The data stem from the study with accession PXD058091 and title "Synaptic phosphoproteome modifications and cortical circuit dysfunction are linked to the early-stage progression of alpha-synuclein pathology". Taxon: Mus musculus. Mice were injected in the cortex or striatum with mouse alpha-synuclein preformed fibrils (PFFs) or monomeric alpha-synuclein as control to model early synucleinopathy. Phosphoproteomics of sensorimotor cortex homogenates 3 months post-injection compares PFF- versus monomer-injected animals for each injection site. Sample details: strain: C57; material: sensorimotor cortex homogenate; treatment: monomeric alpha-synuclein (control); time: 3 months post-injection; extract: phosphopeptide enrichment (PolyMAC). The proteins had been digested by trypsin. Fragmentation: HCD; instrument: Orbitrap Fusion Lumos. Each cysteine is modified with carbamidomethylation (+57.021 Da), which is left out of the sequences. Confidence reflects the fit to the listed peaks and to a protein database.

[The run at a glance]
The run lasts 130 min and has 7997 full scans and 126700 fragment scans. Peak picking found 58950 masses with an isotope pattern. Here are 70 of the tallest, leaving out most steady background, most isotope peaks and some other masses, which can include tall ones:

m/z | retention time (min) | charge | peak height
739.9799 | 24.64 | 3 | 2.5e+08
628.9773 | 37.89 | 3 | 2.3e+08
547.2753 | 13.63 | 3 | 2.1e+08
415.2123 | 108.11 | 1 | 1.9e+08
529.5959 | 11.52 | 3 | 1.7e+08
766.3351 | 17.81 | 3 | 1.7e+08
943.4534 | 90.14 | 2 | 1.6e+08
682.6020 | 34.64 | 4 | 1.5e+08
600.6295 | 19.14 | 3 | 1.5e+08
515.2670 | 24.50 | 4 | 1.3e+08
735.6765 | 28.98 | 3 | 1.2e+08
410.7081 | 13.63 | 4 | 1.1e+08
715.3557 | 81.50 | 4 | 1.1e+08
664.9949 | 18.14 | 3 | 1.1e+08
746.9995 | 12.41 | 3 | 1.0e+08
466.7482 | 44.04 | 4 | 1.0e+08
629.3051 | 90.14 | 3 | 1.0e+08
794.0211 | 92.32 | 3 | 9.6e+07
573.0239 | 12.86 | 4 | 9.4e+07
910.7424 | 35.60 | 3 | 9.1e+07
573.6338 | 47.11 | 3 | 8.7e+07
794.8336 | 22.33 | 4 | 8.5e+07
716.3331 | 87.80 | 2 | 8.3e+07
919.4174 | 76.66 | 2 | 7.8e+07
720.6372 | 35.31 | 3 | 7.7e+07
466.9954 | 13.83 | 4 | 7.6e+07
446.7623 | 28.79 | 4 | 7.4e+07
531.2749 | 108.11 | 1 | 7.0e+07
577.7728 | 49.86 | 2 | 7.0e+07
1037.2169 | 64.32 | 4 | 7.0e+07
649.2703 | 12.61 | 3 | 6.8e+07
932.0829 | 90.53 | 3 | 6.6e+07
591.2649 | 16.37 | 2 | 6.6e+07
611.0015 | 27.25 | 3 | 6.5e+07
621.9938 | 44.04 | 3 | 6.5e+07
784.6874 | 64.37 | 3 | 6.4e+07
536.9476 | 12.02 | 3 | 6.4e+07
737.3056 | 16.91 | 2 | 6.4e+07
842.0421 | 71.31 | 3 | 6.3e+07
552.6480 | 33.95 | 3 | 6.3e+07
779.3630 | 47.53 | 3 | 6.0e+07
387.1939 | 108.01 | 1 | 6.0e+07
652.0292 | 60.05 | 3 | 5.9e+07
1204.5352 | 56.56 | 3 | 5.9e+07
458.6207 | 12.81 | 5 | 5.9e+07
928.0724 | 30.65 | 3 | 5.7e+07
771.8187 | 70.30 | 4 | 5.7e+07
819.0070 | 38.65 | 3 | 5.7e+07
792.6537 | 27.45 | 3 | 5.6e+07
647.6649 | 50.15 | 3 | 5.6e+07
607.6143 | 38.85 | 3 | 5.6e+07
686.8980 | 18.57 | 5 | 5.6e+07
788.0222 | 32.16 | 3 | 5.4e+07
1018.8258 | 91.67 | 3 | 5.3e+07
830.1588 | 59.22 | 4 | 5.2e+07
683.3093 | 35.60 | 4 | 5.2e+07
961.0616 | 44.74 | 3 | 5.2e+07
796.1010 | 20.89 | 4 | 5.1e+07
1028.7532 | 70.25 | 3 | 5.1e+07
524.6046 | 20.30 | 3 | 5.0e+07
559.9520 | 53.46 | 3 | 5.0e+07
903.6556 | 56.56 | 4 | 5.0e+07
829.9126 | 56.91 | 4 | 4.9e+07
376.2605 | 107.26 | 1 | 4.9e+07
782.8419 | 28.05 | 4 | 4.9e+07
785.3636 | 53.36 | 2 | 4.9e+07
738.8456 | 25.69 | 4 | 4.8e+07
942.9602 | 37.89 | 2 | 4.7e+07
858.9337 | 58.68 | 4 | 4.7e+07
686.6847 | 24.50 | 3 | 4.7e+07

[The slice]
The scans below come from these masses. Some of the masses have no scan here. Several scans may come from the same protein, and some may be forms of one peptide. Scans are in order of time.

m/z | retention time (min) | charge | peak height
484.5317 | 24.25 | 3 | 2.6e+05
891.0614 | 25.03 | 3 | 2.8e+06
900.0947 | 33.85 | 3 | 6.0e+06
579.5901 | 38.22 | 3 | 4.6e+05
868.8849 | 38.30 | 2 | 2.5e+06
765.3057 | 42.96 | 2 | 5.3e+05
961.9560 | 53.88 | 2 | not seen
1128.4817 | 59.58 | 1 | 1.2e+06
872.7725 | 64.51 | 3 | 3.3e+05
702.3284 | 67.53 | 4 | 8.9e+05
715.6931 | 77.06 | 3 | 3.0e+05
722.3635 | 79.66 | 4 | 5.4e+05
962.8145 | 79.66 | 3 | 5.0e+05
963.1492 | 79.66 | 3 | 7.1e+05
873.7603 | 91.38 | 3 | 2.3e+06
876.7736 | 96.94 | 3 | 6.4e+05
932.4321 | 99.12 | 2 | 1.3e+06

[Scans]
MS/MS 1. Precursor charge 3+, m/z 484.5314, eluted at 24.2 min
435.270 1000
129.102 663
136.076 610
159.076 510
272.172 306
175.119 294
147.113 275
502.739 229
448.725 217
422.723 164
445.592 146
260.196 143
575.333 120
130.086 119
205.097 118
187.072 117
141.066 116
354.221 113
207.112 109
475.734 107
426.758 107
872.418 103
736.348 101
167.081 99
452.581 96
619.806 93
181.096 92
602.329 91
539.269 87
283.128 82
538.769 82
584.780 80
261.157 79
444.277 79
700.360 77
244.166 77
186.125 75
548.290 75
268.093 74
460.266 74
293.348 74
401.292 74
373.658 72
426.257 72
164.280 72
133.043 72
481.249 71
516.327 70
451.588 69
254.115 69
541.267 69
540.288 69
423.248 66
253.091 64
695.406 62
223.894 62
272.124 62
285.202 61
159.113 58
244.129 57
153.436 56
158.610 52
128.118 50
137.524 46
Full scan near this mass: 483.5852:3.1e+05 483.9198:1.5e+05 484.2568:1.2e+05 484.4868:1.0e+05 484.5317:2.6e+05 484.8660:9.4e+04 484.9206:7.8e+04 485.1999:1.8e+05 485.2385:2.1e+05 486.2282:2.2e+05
Best candidate: no reliable match

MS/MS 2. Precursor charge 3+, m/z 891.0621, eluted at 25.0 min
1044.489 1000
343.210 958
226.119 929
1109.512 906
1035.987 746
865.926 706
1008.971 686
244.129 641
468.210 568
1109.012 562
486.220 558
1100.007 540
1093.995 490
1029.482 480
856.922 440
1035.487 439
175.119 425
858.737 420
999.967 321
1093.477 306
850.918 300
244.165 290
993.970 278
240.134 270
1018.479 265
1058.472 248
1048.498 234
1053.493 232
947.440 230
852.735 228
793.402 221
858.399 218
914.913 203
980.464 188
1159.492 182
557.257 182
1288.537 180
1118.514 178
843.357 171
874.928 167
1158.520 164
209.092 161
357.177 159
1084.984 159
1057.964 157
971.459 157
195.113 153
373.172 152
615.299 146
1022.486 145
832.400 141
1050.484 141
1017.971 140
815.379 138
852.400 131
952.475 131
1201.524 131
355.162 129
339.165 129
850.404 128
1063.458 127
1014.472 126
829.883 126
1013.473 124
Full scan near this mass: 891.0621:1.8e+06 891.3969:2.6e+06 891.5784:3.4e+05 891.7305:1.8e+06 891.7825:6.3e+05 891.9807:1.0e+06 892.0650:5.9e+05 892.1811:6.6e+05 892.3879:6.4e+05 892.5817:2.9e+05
Best candidate: [Acetyl]-ADKEAGGGDAGPRETAPTSTYSS[Phospho]PAR
Confidence: 55%
Not ruled out: [Acetyl]-ADKEAGGGDAGPRETAPTSTYS[Phospho]SPAR, probability 15%; [Acetyl]-ADKEAGGGDAGPRETAPTS[Phospho]TYSSPAR, probability 10%; [Acetyl]-ADKEAGGGDAGPRETAPTST[Phospho]YSSPAR, probability 10%; other, probability 10%
Source protein: Heat shock 70 kDa protein 12A (Hspa12a, Q8K0U4)
Matched peaks for the leading candidate: 175.119 -> y1, 343.210 -> y3, 914.913 -> y17++, 1057.964 -> y21++, 1093.477 -> y22++, 357.177 -> b3, 486.220 -> b4, 557.257 -> b5, 843.357 -> b9, 850.404 -> y8-H3PO4, 1048.498 -> y10-H3PO4, 865.926 -> y17-H3PO4++, 980.464 -> y20-H3PO4++, 1008.971 -> y21-H3PO4++, 1044.489 -> y22-H3PO4++, 1109.012 -> y23-H3PO4++, 339.165 -> b3-H2O, 468.210 -> b4-H2O, 947.440 -> b20-H2O++, 858.399 -> p-H3PO4+++, 226.119 -> internal AGP, 355.162 -> internal DKE-H2O, 373.172 -> internal DKE, 858.737 -> p-H3PO4+++ isotope, 1058.472 -> y21++ isotope, 1109.512 -> y23-H3PO4++ isotope

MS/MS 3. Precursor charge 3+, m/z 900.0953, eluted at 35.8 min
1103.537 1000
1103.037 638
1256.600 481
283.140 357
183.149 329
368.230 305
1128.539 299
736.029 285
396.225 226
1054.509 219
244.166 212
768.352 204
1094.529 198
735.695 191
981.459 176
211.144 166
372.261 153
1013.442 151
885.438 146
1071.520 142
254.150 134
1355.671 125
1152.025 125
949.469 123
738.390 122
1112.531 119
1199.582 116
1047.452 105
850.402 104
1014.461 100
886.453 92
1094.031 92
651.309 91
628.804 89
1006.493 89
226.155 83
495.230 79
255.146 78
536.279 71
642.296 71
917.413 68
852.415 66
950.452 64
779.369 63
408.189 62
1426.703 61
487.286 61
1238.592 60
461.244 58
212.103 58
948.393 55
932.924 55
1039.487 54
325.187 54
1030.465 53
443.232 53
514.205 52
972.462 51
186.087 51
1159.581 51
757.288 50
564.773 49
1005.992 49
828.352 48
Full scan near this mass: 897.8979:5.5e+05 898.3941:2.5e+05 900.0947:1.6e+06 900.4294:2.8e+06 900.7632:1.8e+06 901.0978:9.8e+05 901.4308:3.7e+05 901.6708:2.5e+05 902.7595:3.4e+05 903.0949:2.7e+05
Best candidate: GGAPLPPS[Phospho]GSKDQAVGAGGEFGGHDKPK
Confidence: 60%
Not ruled out: GGAPLPPSGS[Phospho]KDQAVGAGGEFGGHDKPK, probability 40%
Source protein: Vesicular inhibitory amino acid transporter (Slc32a1, O35633)
Matched peaks for the leading candidate: 244.166 -> y2, 372.261 -> y3, 487.286 -> y4, 738.390 -> y7, 443.232 -> y8++, 1071.520 -> y10, 1128.539 -> y11, 564.773 -> y11++, 1199.582 -> y12, 1256.600 -> y13, 628.804 -> y13++, 1355.671 -> y14, 1426.703 -> y15, 1152.025 -> y23++, 186.087 -> b3, 283.140 -> b4, 396.225 -> b5, 226.155 -> y2-H2O, 1238.592 -> y13-H2O, 1005.992 -> y21-H3PO4++, 1103.037 -> y23-H3PO4++, 1159.581 -> y24-H3PO4++, 255.146 -> a4, 368.230 -> a5, 183.149 -> internal PL-CO, 211.144 -> internal PL, 1006.493 -> y21-H3PO4++ isotope, 1103.537 -> y23-H3PO4++ isotope

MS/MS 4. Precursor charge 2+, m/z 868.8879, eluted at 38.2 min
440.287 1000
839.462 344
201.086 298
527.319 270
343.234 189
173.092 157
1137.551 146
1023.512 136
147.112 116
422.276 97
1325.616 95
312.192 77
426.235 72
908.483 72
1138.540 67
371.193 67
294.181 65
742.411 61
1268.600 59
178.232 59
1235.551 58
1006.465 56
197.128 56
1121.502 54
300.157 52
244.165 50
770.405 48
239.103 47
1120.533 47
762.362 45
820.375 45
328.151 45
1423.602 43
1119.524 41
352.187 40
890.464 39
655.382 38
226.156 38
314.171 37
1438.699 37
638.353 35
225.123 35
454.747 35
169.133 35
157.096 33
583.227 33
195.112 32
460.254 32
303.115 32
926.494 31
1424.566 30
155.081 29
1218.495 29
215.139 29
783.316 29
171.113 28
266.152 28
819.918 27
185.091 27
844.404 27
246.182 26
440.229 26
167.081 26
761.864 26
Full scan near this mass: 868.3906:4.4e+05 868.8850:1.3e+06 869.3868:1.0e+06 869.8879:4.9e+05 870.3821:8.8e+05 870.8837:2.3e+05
Best candidate: AELGMNDS[Phospho]PSQSPPVK
Confidence: 99%
Source protein: Acetyl-coenzyme A synthetase, cytoplasmic (Acss2, Q9QXG4)
Matched peaks: 147.112 -> y1, 246.182 -> y2, 343.234 -> y3, 440.287 -> y4, 527.319 -> y5, 655.382 -> y6, 742.411 -> y7, 839.462 -> y8, 1006.465 -> y9, 1121.502 -> y10, 1235.551 -> y11, 1423.602 -> y13, 201.086 -> b2, 314.171 -> b3, 371.193 -> b4, 422.276 -> y4-H2O, 638.353 -> y6-NH3, 908.483 -> y9-H3PO4, 454.747 -> y9-H3PO4++, 1023.512 -> y10-H3PO4, 1137.551 -> y11-H3PO4, 1218.495 -> y11-NH3, 1268.600 -> y12-H3PO4, 1325.616 -> y13-H3PO4, 1438.699 -> y14-H3PO4, 173.092 -> a2, 157.096 -> internal PS-CO, 167.081 -> internal PS-H2O, 169.133 -> internal PV-CO, 171.113 -> internal LG, 185.091 -> internal PS, 195.112 -> internal PP, 197.128 -> internal PV, 294.181 -> internal PPV, 300.157 -> internal ELG, 303.115 -> internal GMN

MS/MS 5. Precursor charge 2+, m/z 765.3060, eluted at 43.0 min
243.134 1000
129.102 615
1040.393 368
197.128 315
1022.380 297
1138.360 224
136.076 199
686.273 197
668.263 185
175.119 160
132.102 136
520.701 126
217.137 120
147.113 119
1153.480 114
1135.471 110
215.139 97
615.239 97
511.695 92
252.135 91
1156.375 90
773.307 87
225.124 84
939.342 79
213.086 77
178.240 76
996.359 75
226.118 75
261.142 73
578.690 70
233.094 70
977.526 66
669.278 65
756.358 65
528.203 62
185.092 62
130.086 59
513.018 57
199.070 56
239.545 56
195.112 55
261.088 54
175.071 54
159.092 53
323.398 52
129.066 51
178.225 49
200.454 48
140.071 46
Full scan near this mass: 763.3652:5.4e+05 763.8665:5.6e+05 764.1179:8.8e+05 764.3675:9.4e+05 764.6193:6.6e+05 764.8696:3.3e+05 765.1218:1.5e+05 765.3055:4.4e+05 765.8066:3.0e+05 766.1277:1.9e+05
Best candidate: SSESHSASS[Phospho]DTIEL
Confidence: 85%
Not ruled out: SSESHSAS[Phospho]SDTIEL, probability 10%
Source protein: Proline-rich transmembrane protein 3 (Prrt3, Q6PE13)
Matched peaks for the leading candidate: 132.102 -> y1, 261.142 -> y2, 175.071 -> b2, 528.203 -> b5, 615.239 -> b6, 686.273 -> b7, 773.307 -> b8, 1156.375 -> b11, 578.690 -> b11++, 243.134 -> y2-H2O, 668.263 -> b7-H2O, 1138.360 -> b11-H2O

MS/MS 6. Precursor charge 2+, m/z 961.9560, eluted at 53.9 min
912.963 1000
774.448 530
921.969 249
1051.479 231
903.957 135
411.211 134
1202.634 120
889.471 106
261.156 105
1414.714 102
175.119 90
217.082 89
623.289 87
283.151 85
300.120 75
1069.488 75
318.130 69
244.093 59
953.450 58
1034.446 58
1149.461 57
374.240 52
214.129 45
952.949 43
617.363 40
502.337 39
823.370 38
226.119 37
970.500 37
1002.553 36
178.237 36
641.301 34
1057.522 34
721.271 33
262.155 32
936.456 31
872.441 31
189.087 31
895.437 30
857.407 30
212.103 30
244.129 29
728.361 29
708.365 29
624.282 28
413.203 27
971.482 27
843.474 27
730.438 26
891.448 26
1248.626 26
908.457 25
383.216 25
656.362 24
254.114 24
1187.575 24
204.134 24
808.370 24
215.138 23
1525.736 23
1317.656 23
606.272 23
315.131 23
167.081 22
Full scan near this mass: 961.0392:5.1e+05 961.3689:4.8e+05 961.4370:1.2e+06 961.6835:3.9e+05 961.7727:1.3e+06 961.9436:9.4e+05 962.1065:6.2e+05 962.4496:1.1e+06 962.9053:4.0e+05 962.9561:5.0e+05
Best candidate: RGS[Phospho]QPDAELDGAGTSLLR
Confidence: 99%
Source protein: Proline-rich transmembrane protein 3 (Prrt3, Q6PE13)
Matched peaks: 175.119 -> y1, 774.448 -> y8, 889.471 -> y9, 1002.553 -> y10, 1202.634 -> y12, 1317.656 -> y13, 1414.714 -> y14, 214.129 -> b2, 721.271 -> b6, 1149.461 -> b10, 872.441 -> y9-NH3, 1525.736 -> y15-NH3, 283.151 -> b3-H3PO4, 411.211 -> b4-H3PO4, 623.289 -> b6-H3PO4, 823.370 -> b8-H3PO4, 936.456 -> b9-H3PO4, 1051.479 -> b10-H3PO4, 912.963 -> p-H3PO4++, 952.949 -> p-H2O++, 953.450 -> p-NH3++, 189.087 -> internal TS, 226.119 -> internal QP, 244.093 -> internal DGA

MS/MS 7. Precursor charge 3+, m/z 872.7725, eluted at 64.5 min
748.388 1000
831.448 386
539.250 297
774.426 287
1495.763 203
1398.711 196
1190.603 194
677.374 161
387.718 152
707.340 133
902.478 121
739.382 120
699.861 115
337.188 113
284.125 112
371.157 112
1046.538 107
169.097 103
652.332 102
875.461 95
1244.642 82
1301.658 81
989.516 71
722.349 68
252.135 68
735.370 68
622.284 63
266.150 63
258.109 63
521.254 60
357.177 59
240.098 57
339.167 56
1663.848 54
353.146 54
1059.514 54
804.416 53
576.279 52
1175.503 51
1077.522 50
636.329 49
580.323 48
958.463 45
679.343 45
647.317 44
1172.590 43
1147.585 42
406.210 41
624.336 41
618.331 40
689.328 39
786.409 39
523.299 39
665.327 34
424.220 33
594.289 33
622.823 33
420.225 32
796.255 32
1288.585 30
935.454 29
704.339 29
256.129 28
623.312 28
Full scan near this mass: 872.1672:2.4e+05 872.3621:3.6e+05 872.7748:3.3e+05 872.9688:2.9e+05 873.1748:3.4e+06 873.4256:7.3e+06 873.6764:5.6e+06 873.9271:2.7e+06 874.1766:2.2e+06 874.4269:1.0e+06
Best candidate: AQPQSLAQLLS[Phospho]PSPQSQLGICGVR selected as M+1
Confidence: 45%
Not ruled out: other, probability 55%
Source protein: Spermatogenesis associated 31 subfamily D, member 1A (Spata31d1a, E9QA35), if the peptide is right
Matched peaks: 774.426 -> y7, 387.718 -> y7++, 902.478 -> y8, 989.516 -> y9, 1301.658 -> y12, 1398.711 -> y13, 699.861 -> y13++, 679.343 -> b7-NH3

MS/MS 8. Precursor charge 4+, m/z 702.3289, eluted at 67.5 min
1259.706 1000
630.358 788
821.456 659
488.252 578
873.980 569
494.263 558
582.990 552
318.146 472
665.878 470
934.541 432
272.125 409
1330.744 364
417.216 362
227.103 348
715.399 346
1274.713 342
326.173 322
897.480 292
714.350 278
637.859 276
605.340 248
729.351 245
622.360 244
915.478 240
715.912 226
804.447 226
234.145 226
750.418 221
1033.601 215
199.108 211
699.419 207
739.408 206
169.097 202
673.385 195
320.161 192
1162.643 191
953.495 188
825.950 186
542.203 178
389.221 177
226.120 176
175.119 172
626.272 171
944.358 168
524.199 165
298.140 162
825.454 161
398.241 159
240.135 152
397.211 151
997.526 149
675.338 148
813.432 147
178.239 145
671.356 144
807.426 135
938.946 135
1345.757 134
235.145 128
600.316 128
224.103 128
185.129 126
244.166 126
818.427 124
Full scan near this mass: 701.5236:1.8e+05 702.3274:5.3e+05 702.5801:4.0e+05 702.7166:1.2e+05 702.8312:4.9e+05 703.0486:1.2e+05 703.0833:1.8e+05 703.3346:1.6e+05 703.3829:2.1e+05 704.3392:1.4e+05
Best candidate: GDVMSTACGT[Phospho]PGYVAPEVLAQKPYSK
Confidence: 40%
Not ruled out: GDVMS[Phospho]TACGTPGYVAPEVLAQKPYSK, probability 30%; GDVMST[Phospho]ACGTPGYVAPEVLAQKPYSK, probability 25%
Source protein: calcium/calmodulin-dependent protein kinase (Camk1d, Q3UH04)
Matched peaks for the leading candidate: 234.145 -> y2, 397.211 -> y3, 199.108 -> y3++, 494.263 -> y4, 622.360 -> y5, 750.418 -> y6, 821.456 -> y7, 934.541 -> y8, 1033.601 -> y9, 1162.643 -> y10, 1259.706 -> y11, 630.358 -> y11++, 1330.744 -> y12, 665.878 -> y12++, 825.454 -> y15++, 873.980 -> y16++, 582.990 -> y16+++, 272.125 -> b3, 169.097 -> internal AP, 185.129 -> internal LA, 227.103 -> internal PE, 298.140 -> internal APE, 318.146 -> internal PGY, 320.161 -> internal GYV, 326.173 -> internal PEV, 389.221 -> internal KPY, 417.216 -> internal PGYV, 488.252 -> internal PGYVA, 825.950 -> y15++ isotope

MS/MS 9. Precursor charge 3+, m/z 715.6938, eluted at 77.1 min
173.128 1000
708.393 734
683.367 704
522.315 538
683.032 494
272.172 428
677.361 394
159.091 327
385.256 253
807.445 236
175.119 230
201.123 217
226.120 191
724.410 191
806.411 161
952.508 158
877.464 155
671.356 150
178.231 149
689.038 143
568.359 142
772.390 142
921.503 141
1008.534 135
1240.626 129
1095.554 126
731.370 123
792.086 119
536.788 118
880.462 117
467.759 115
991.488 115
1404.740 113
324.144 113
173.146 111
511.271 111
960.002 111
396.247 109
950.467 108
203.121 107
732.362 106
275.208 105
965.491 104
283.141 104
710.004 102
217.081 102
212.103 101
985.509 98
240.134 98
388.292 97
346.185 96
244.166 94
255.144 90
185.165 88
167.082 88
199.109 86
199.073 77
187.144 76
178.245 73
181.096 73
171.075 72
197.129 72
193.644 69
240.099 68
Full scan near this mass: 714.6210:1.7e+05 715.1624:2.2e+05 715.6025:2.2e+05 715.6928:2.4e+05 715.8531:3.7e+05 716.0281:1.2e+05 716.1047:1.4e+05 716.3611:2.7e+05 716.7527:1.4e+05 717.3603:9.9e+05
Best candidate: RLQLGS[Phospho]SLDSSNVWHLPR
Confidence: 50%
Not ruled out: RLQLGSS[Phospho]LDSSNVWHLPR, probability 50%
Source protein: calcium/calmodulin-dependent protein kinase (Camk1d, Q3UH04)
Matched peaks for the leading candidate: 175.119 -> y1, 272.172 -> y2, 385.256 -> y3, 522.315 -> y4, 708.393 -> y5, 921.503 -> y7, 1008.534 -> y8, 568.359 -> b5, 255.144 -> y2-NH3, 346.185 -> y5-NH3++, 724.410 -> b7-H3PO4, 1240.626 -> b12-H3PO4, 683.032 -> p-H3PO4+++, 159.091 -> Imm-W, 683.367 -> p-H3PO4+++ isotope

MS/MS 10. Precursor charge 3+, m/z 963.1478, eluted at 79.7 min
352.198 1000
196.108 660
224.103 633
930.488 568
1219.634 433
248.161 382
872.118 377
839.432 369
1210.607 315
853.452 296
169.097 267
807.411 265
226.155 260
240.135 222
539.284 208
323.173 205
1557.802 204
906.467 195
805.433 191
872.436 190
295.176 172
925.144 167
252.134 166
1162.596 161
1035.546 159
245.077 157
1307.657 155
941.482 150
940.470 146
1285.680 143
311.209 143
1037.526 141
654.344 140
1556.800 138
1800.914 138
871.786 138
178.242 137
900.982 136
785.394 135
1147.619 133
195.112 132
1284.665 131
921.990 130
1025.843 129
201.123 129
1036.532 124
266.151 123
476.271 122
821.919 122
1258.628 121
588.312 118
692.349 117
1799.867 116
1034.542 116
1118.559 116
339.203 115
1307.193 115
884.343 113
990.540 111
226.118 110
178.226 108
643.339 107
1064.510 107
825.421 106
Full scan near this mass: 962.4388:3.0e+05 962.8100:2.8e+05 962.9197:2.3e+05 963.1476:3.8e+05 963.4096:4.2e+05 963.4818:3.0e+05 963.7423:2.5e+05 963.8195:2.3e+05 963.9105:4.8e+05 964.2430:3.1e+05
Best candidate: GS[Phospho]PKPAAVEAVTAAGSQHIQTLTDEVTK selected as M+1
Confidence: 80%
Not ruled out: GSPKPAAVEAVT[Phospho]AAGSQHIQTLTDEVTK selected as M+1, probability 5%; other, probability 15%
Source protein: Methionine--tRNA ligase, cytoplasmic (Mars1, Q68FL6)
Matched peaks for the leading candidate: 248.161 -> y2, 476.271 -> y4, 692.349 -> y6, 805.433 -> y7, 906.467 -> y8, 1034.542 -> y9, 1147.619 -> y10, 1284.665 -> y11, 1556.800 -> y14, 941.482 -> y18-NH3++, 1210.607 -> y24-NH3++, 224.103 -> b3-H3PO4, 352.198 -> b4-H3PO4, 240.135 -> internal PAA, 339.203 -> internal PAAV, 539.284 -> internal PAAVEA, 1035.546 -> y9 isotope, 1557.802 -> y14 isotope

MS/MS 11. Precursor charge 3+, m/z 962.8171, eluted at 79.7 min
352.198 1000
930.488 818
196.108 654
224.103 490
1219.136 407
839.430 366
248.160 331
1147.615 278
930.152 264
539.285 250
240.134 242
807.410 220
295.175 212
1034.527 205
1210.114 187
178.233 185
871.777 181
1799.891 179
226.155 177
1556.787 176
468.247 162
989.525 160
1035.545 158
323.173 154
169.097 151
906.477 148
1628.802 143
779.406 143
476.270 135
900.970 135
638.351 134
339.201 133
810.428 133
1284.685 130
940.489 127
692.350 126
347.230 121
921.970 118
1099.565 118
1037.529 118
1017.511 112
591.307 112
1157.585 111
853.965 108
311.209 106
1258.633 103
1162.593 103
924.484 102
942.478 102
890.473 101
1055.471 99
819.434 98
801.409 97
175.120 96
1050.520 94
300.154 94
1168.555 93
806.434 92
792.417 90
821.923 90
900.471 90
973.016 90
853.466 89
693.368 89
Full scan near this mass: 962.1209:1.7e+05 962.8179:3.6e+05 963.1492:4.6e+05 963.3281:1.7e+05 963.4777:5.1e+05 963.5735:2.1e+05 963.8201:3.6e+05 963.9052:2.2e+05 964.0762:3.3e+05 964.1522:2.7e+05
Best candidate: GS[Phospho]PKPAAVEAVTAAGSQHIQTLTDEVTK
Confidence: 99%
Source protein: Methionine--tRNA ligase, cytoplasmic (Mars1, Q68FL6)
Matched peaks: 248.160 -> y2, 347.230 -> y3, 476.270 -> y4, 591.307 -> y5, 692.350 -> y6, 906.477 -> y8, 1034.527 -> y9, 1147.615 -> y10, 1284.685 -> y11, 1556.787 -> y14, 1799.891 -> y17, 900.471 -> y17++, 1099.565 -> y21++, 1219.136 -> y24++, 1017.511 -> y9-NH3, 1210.114 -> y24-H2O++, 224.103 -> b3-H3PO4, 352.198 -> b4-H3PO4, 819.434 -> b9-H3PO4, 890.473 -> b10-H3PO4, 989.525 -> b11-H3PO4, 930.152 -> p-H3PO4+++, 169.097 -> internal PA, 226.155 -> internal PK, 240.134 -> internal PAA, 300.154 -> internal AVE, 339.201 -> internal PAAV, 468.247 -> internal PAAVE, 539.285 -> internal PAAVEA, 900.970 -> y17++ isotope, 930.488 -> p-H3PO4+++ isotope

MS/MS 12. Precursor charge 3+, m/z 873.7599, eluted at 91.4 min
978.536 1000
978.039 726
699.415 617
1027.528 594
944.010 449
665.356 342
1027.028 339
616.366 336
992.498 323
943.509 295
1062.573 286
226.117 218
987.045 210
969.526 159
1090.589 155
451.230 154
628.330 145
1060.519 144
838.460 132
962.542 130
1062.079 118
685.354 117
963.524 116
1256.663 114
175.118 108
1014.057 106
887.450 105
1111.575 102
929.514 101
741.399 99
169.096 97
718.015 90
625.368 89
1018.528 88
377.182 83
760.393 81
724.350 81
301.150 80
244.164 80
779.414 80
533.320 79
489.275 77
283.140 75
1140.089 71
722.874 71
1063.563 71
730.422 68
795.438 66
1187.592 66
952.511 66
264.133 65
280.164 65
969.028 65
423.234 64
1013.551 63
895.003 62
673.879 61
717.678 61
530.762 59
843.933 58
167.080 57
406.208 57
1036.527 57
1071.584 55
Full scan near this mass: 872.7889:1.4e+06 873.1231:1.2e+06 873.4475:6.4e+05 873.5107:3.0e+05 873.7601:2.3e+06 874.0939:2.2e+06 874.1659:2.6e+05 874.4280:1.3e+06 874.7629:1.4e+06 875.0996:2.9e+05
Best candidate: GS[Phospho]VGPAPSLSELDLRPPS[Phospho]PINLSR
Confidence: 55%
Not ruled out: GSVGPAPS[Phospho]LSELDLRPPS[Phospho]PINLSR, probability 45%
Source protein: Proline-rich transmembrane protein 3 (Prrt3, Q6PE13)
Matched peaks for the leading candidate: 175.118 -> y1, 489.275 -> y4, 699.415 -> y6, 1060.519 -> y9, 530.762 -> y9++, 665.356 -> y11++, 722.874 -> y12++, 779.414 -> y13++, 843.933 -> y14++, 887.450 -> y15++, 962.542 -> y9-H3PO4, 616.366 -> y11-H3PO4++, 673.879 -> y12-H3PO4++, 730.422 -> y13-H3PO4++, 838.460 -> y15-H3PO4++, 895.003 -> y16-H3PO4++, 987.045 -> y18-H3PO4++, 1027.028 -> y18-H2O++, 1027.528 -> y18-NH3++, 1111.575 -> y20-NH3++, 1140.089 -> y21-NH3++, 226.117 -> b3-H3PO4, 283.140 -> b4-H3PO4, 451.230 -> b6-H3PO4, 169.096 -> internal PA

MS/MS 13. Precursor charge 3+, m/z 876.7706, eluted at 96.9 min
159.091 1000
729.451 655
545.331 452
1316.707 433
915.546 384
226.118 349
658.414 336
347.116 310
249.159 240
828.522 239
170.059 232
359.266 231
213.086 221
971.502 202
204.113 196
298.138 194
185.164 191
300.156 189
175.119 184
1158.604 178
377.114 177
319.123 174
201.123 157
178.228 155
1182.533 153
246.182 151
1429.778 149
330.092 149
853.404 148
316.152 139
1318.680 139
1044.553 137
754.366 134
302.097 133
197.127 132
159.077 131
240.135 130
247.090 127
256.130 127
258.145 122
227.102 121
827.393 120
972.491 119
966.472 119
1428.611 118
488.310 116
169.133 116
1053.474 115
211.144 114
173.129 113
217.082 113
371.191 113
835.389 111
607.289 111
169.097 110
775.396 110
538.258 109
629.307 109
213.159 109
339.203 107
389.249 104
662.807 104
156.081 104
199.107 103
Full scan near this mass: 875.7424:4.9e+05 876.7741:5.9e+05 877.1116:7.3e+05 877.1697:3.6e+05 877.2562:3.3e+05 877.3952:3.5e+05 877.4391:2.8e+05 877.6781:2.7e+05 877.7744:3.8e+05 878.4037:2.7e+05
Best candidate: WCTDVFDKFISADQSVALGELVK
Confidence: 99%
Source protein: Heat shock 70 kDa protein 12A (Hspa12a, Q8K0U4)
Matched peaks: 246.182 -> y2, 359.266 -> y3, 488.310 -> y4, 545.331 -> y5, 658.414 -> y6, 729.451 -> y7, 828.522 -> y8, 915.546 -> y9, 1316.707 -> y13, 1429.778 -> y14, 347.116 -> b2, 319.123 -> a2, 240.135 -> internal SVA-H2O, 258.145 -> internal SVA, 298.138 -> internal TDV-H2O, 300.156 -> internal LGE, 316.152 -> internal TDV, 371.191 -> internal ALGE, 377.114 -> internal CTD, 159.091 -> Imm-W

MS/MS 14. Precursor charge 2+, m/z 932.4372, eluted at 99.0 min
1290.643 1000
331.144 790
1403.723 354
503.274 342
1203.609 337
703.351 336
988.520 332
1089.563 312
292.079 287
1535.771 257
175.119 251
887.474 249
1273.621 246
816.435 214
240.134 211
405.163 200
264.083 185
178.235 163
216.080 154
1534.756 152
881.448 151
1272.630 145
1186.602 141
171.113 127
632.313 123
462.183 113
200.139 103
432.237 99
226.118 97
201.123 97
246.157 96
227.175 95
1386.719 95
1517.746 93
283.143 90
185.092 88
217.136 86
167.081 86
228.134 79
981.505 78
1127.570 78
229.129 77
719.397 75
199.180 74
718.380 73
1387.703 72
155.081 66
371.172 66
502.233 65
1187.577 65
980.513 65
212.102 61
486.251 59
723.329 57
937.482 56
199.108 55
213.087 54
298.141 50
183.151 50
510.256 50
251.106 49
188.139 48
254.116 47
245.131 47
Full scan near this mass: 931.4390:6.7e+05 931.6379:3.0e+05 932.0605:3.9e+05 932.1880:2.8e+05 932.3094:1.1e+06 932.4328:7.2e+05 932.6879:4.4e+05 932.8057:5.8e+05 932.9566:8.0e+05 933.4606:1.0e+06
Best candidate: no reliable match

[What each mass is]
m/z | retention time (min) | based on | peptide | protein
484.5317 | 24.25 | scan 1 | unknown | -
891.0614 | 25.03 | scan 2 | [Acetyl]-ADKEAGGGDAGPRETAPTSTYSS[Phospho]PAR (site uncertain) | Hspa12a
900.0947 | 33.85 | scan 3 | GGAPLPPS[Phospho]GSKDQAVGAGGEFGGHDKPK (site uncertain) | Slc32a1
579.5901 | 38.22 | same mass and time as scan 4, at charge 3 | AELGMNDS[Phospho]PSQSPPVK | Acss2
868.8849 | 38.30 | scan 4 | AELGMNDS[Phospho]PSQSPPVK | Acss2
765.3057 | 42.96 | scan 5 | SSESHSASS[Phospho]DTIEL (site uncertain) | Prrt3
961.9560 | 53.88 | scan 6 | RGS[Phospho]QPDAELDGAGTSLLR | Prrt3
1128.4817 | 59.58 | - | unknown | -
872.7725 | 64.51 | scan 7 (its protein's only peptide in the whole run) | AQPQSLAQLLS[Phospho]PSPQSQLGICGVR selected as M+1 (only a guess) | Spata31d1a, if the peptide is right (rests on one peptide)
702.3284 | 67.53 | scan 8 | GDVMSTACGT[Phospho]PGYVAPEVLAQKPYSK (site uncertain) | Camk1d
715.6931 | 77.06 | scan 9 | RLQLGS[Phospho]SLDSSNVWHLPR (site uncertain) | Camk1d
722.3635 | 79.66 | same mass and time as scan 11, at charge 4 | GS[Phospho]PKPAAVEAVTAAGSQHIQTLTDEVTK | Mars1
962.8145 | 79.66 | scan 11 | GS[Phospho]PKPAAVEAVTAAGSQHIQTLTDEVTK | Mars1
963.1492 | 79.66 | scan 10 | GS[Phospho]PKPAAVEAVTAAGSQHIQTLTDEVTK selected as M+1 (site uncertain) | Mars1
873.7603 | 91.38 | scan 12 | GS[Phospho]VGPAPSLSELDLRPPS[Phospho]PINLSR (site uncertain) | Prrt3
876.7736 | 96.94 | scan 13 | WCTDVFDKFISADQSVALGELVK | Hspa12a
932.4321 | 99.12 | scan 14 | unknown | -

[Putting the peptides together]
- Scans 2 and 13: 2 peptides of Heat shock 70 kDa protein 12A (Hspa12a, Q8K0U4). These scans cover residues 2-27 and 563-585 of its 675 residues.
- Scans 5, 6 and 12: 3 peptides of Proline-rich transmembrane protein 3 (Prrt3, Q6PE13). These scans cover residues 782-805, 843-860 and 958-971 of its 971 residues.
- Scans 8 and 9: 2 peptides of calcium/calmodulin-dependent protein kinase (Camk1d, Q3UH04). These scans cover residues 175-200 and 321-338 of its 362 residues.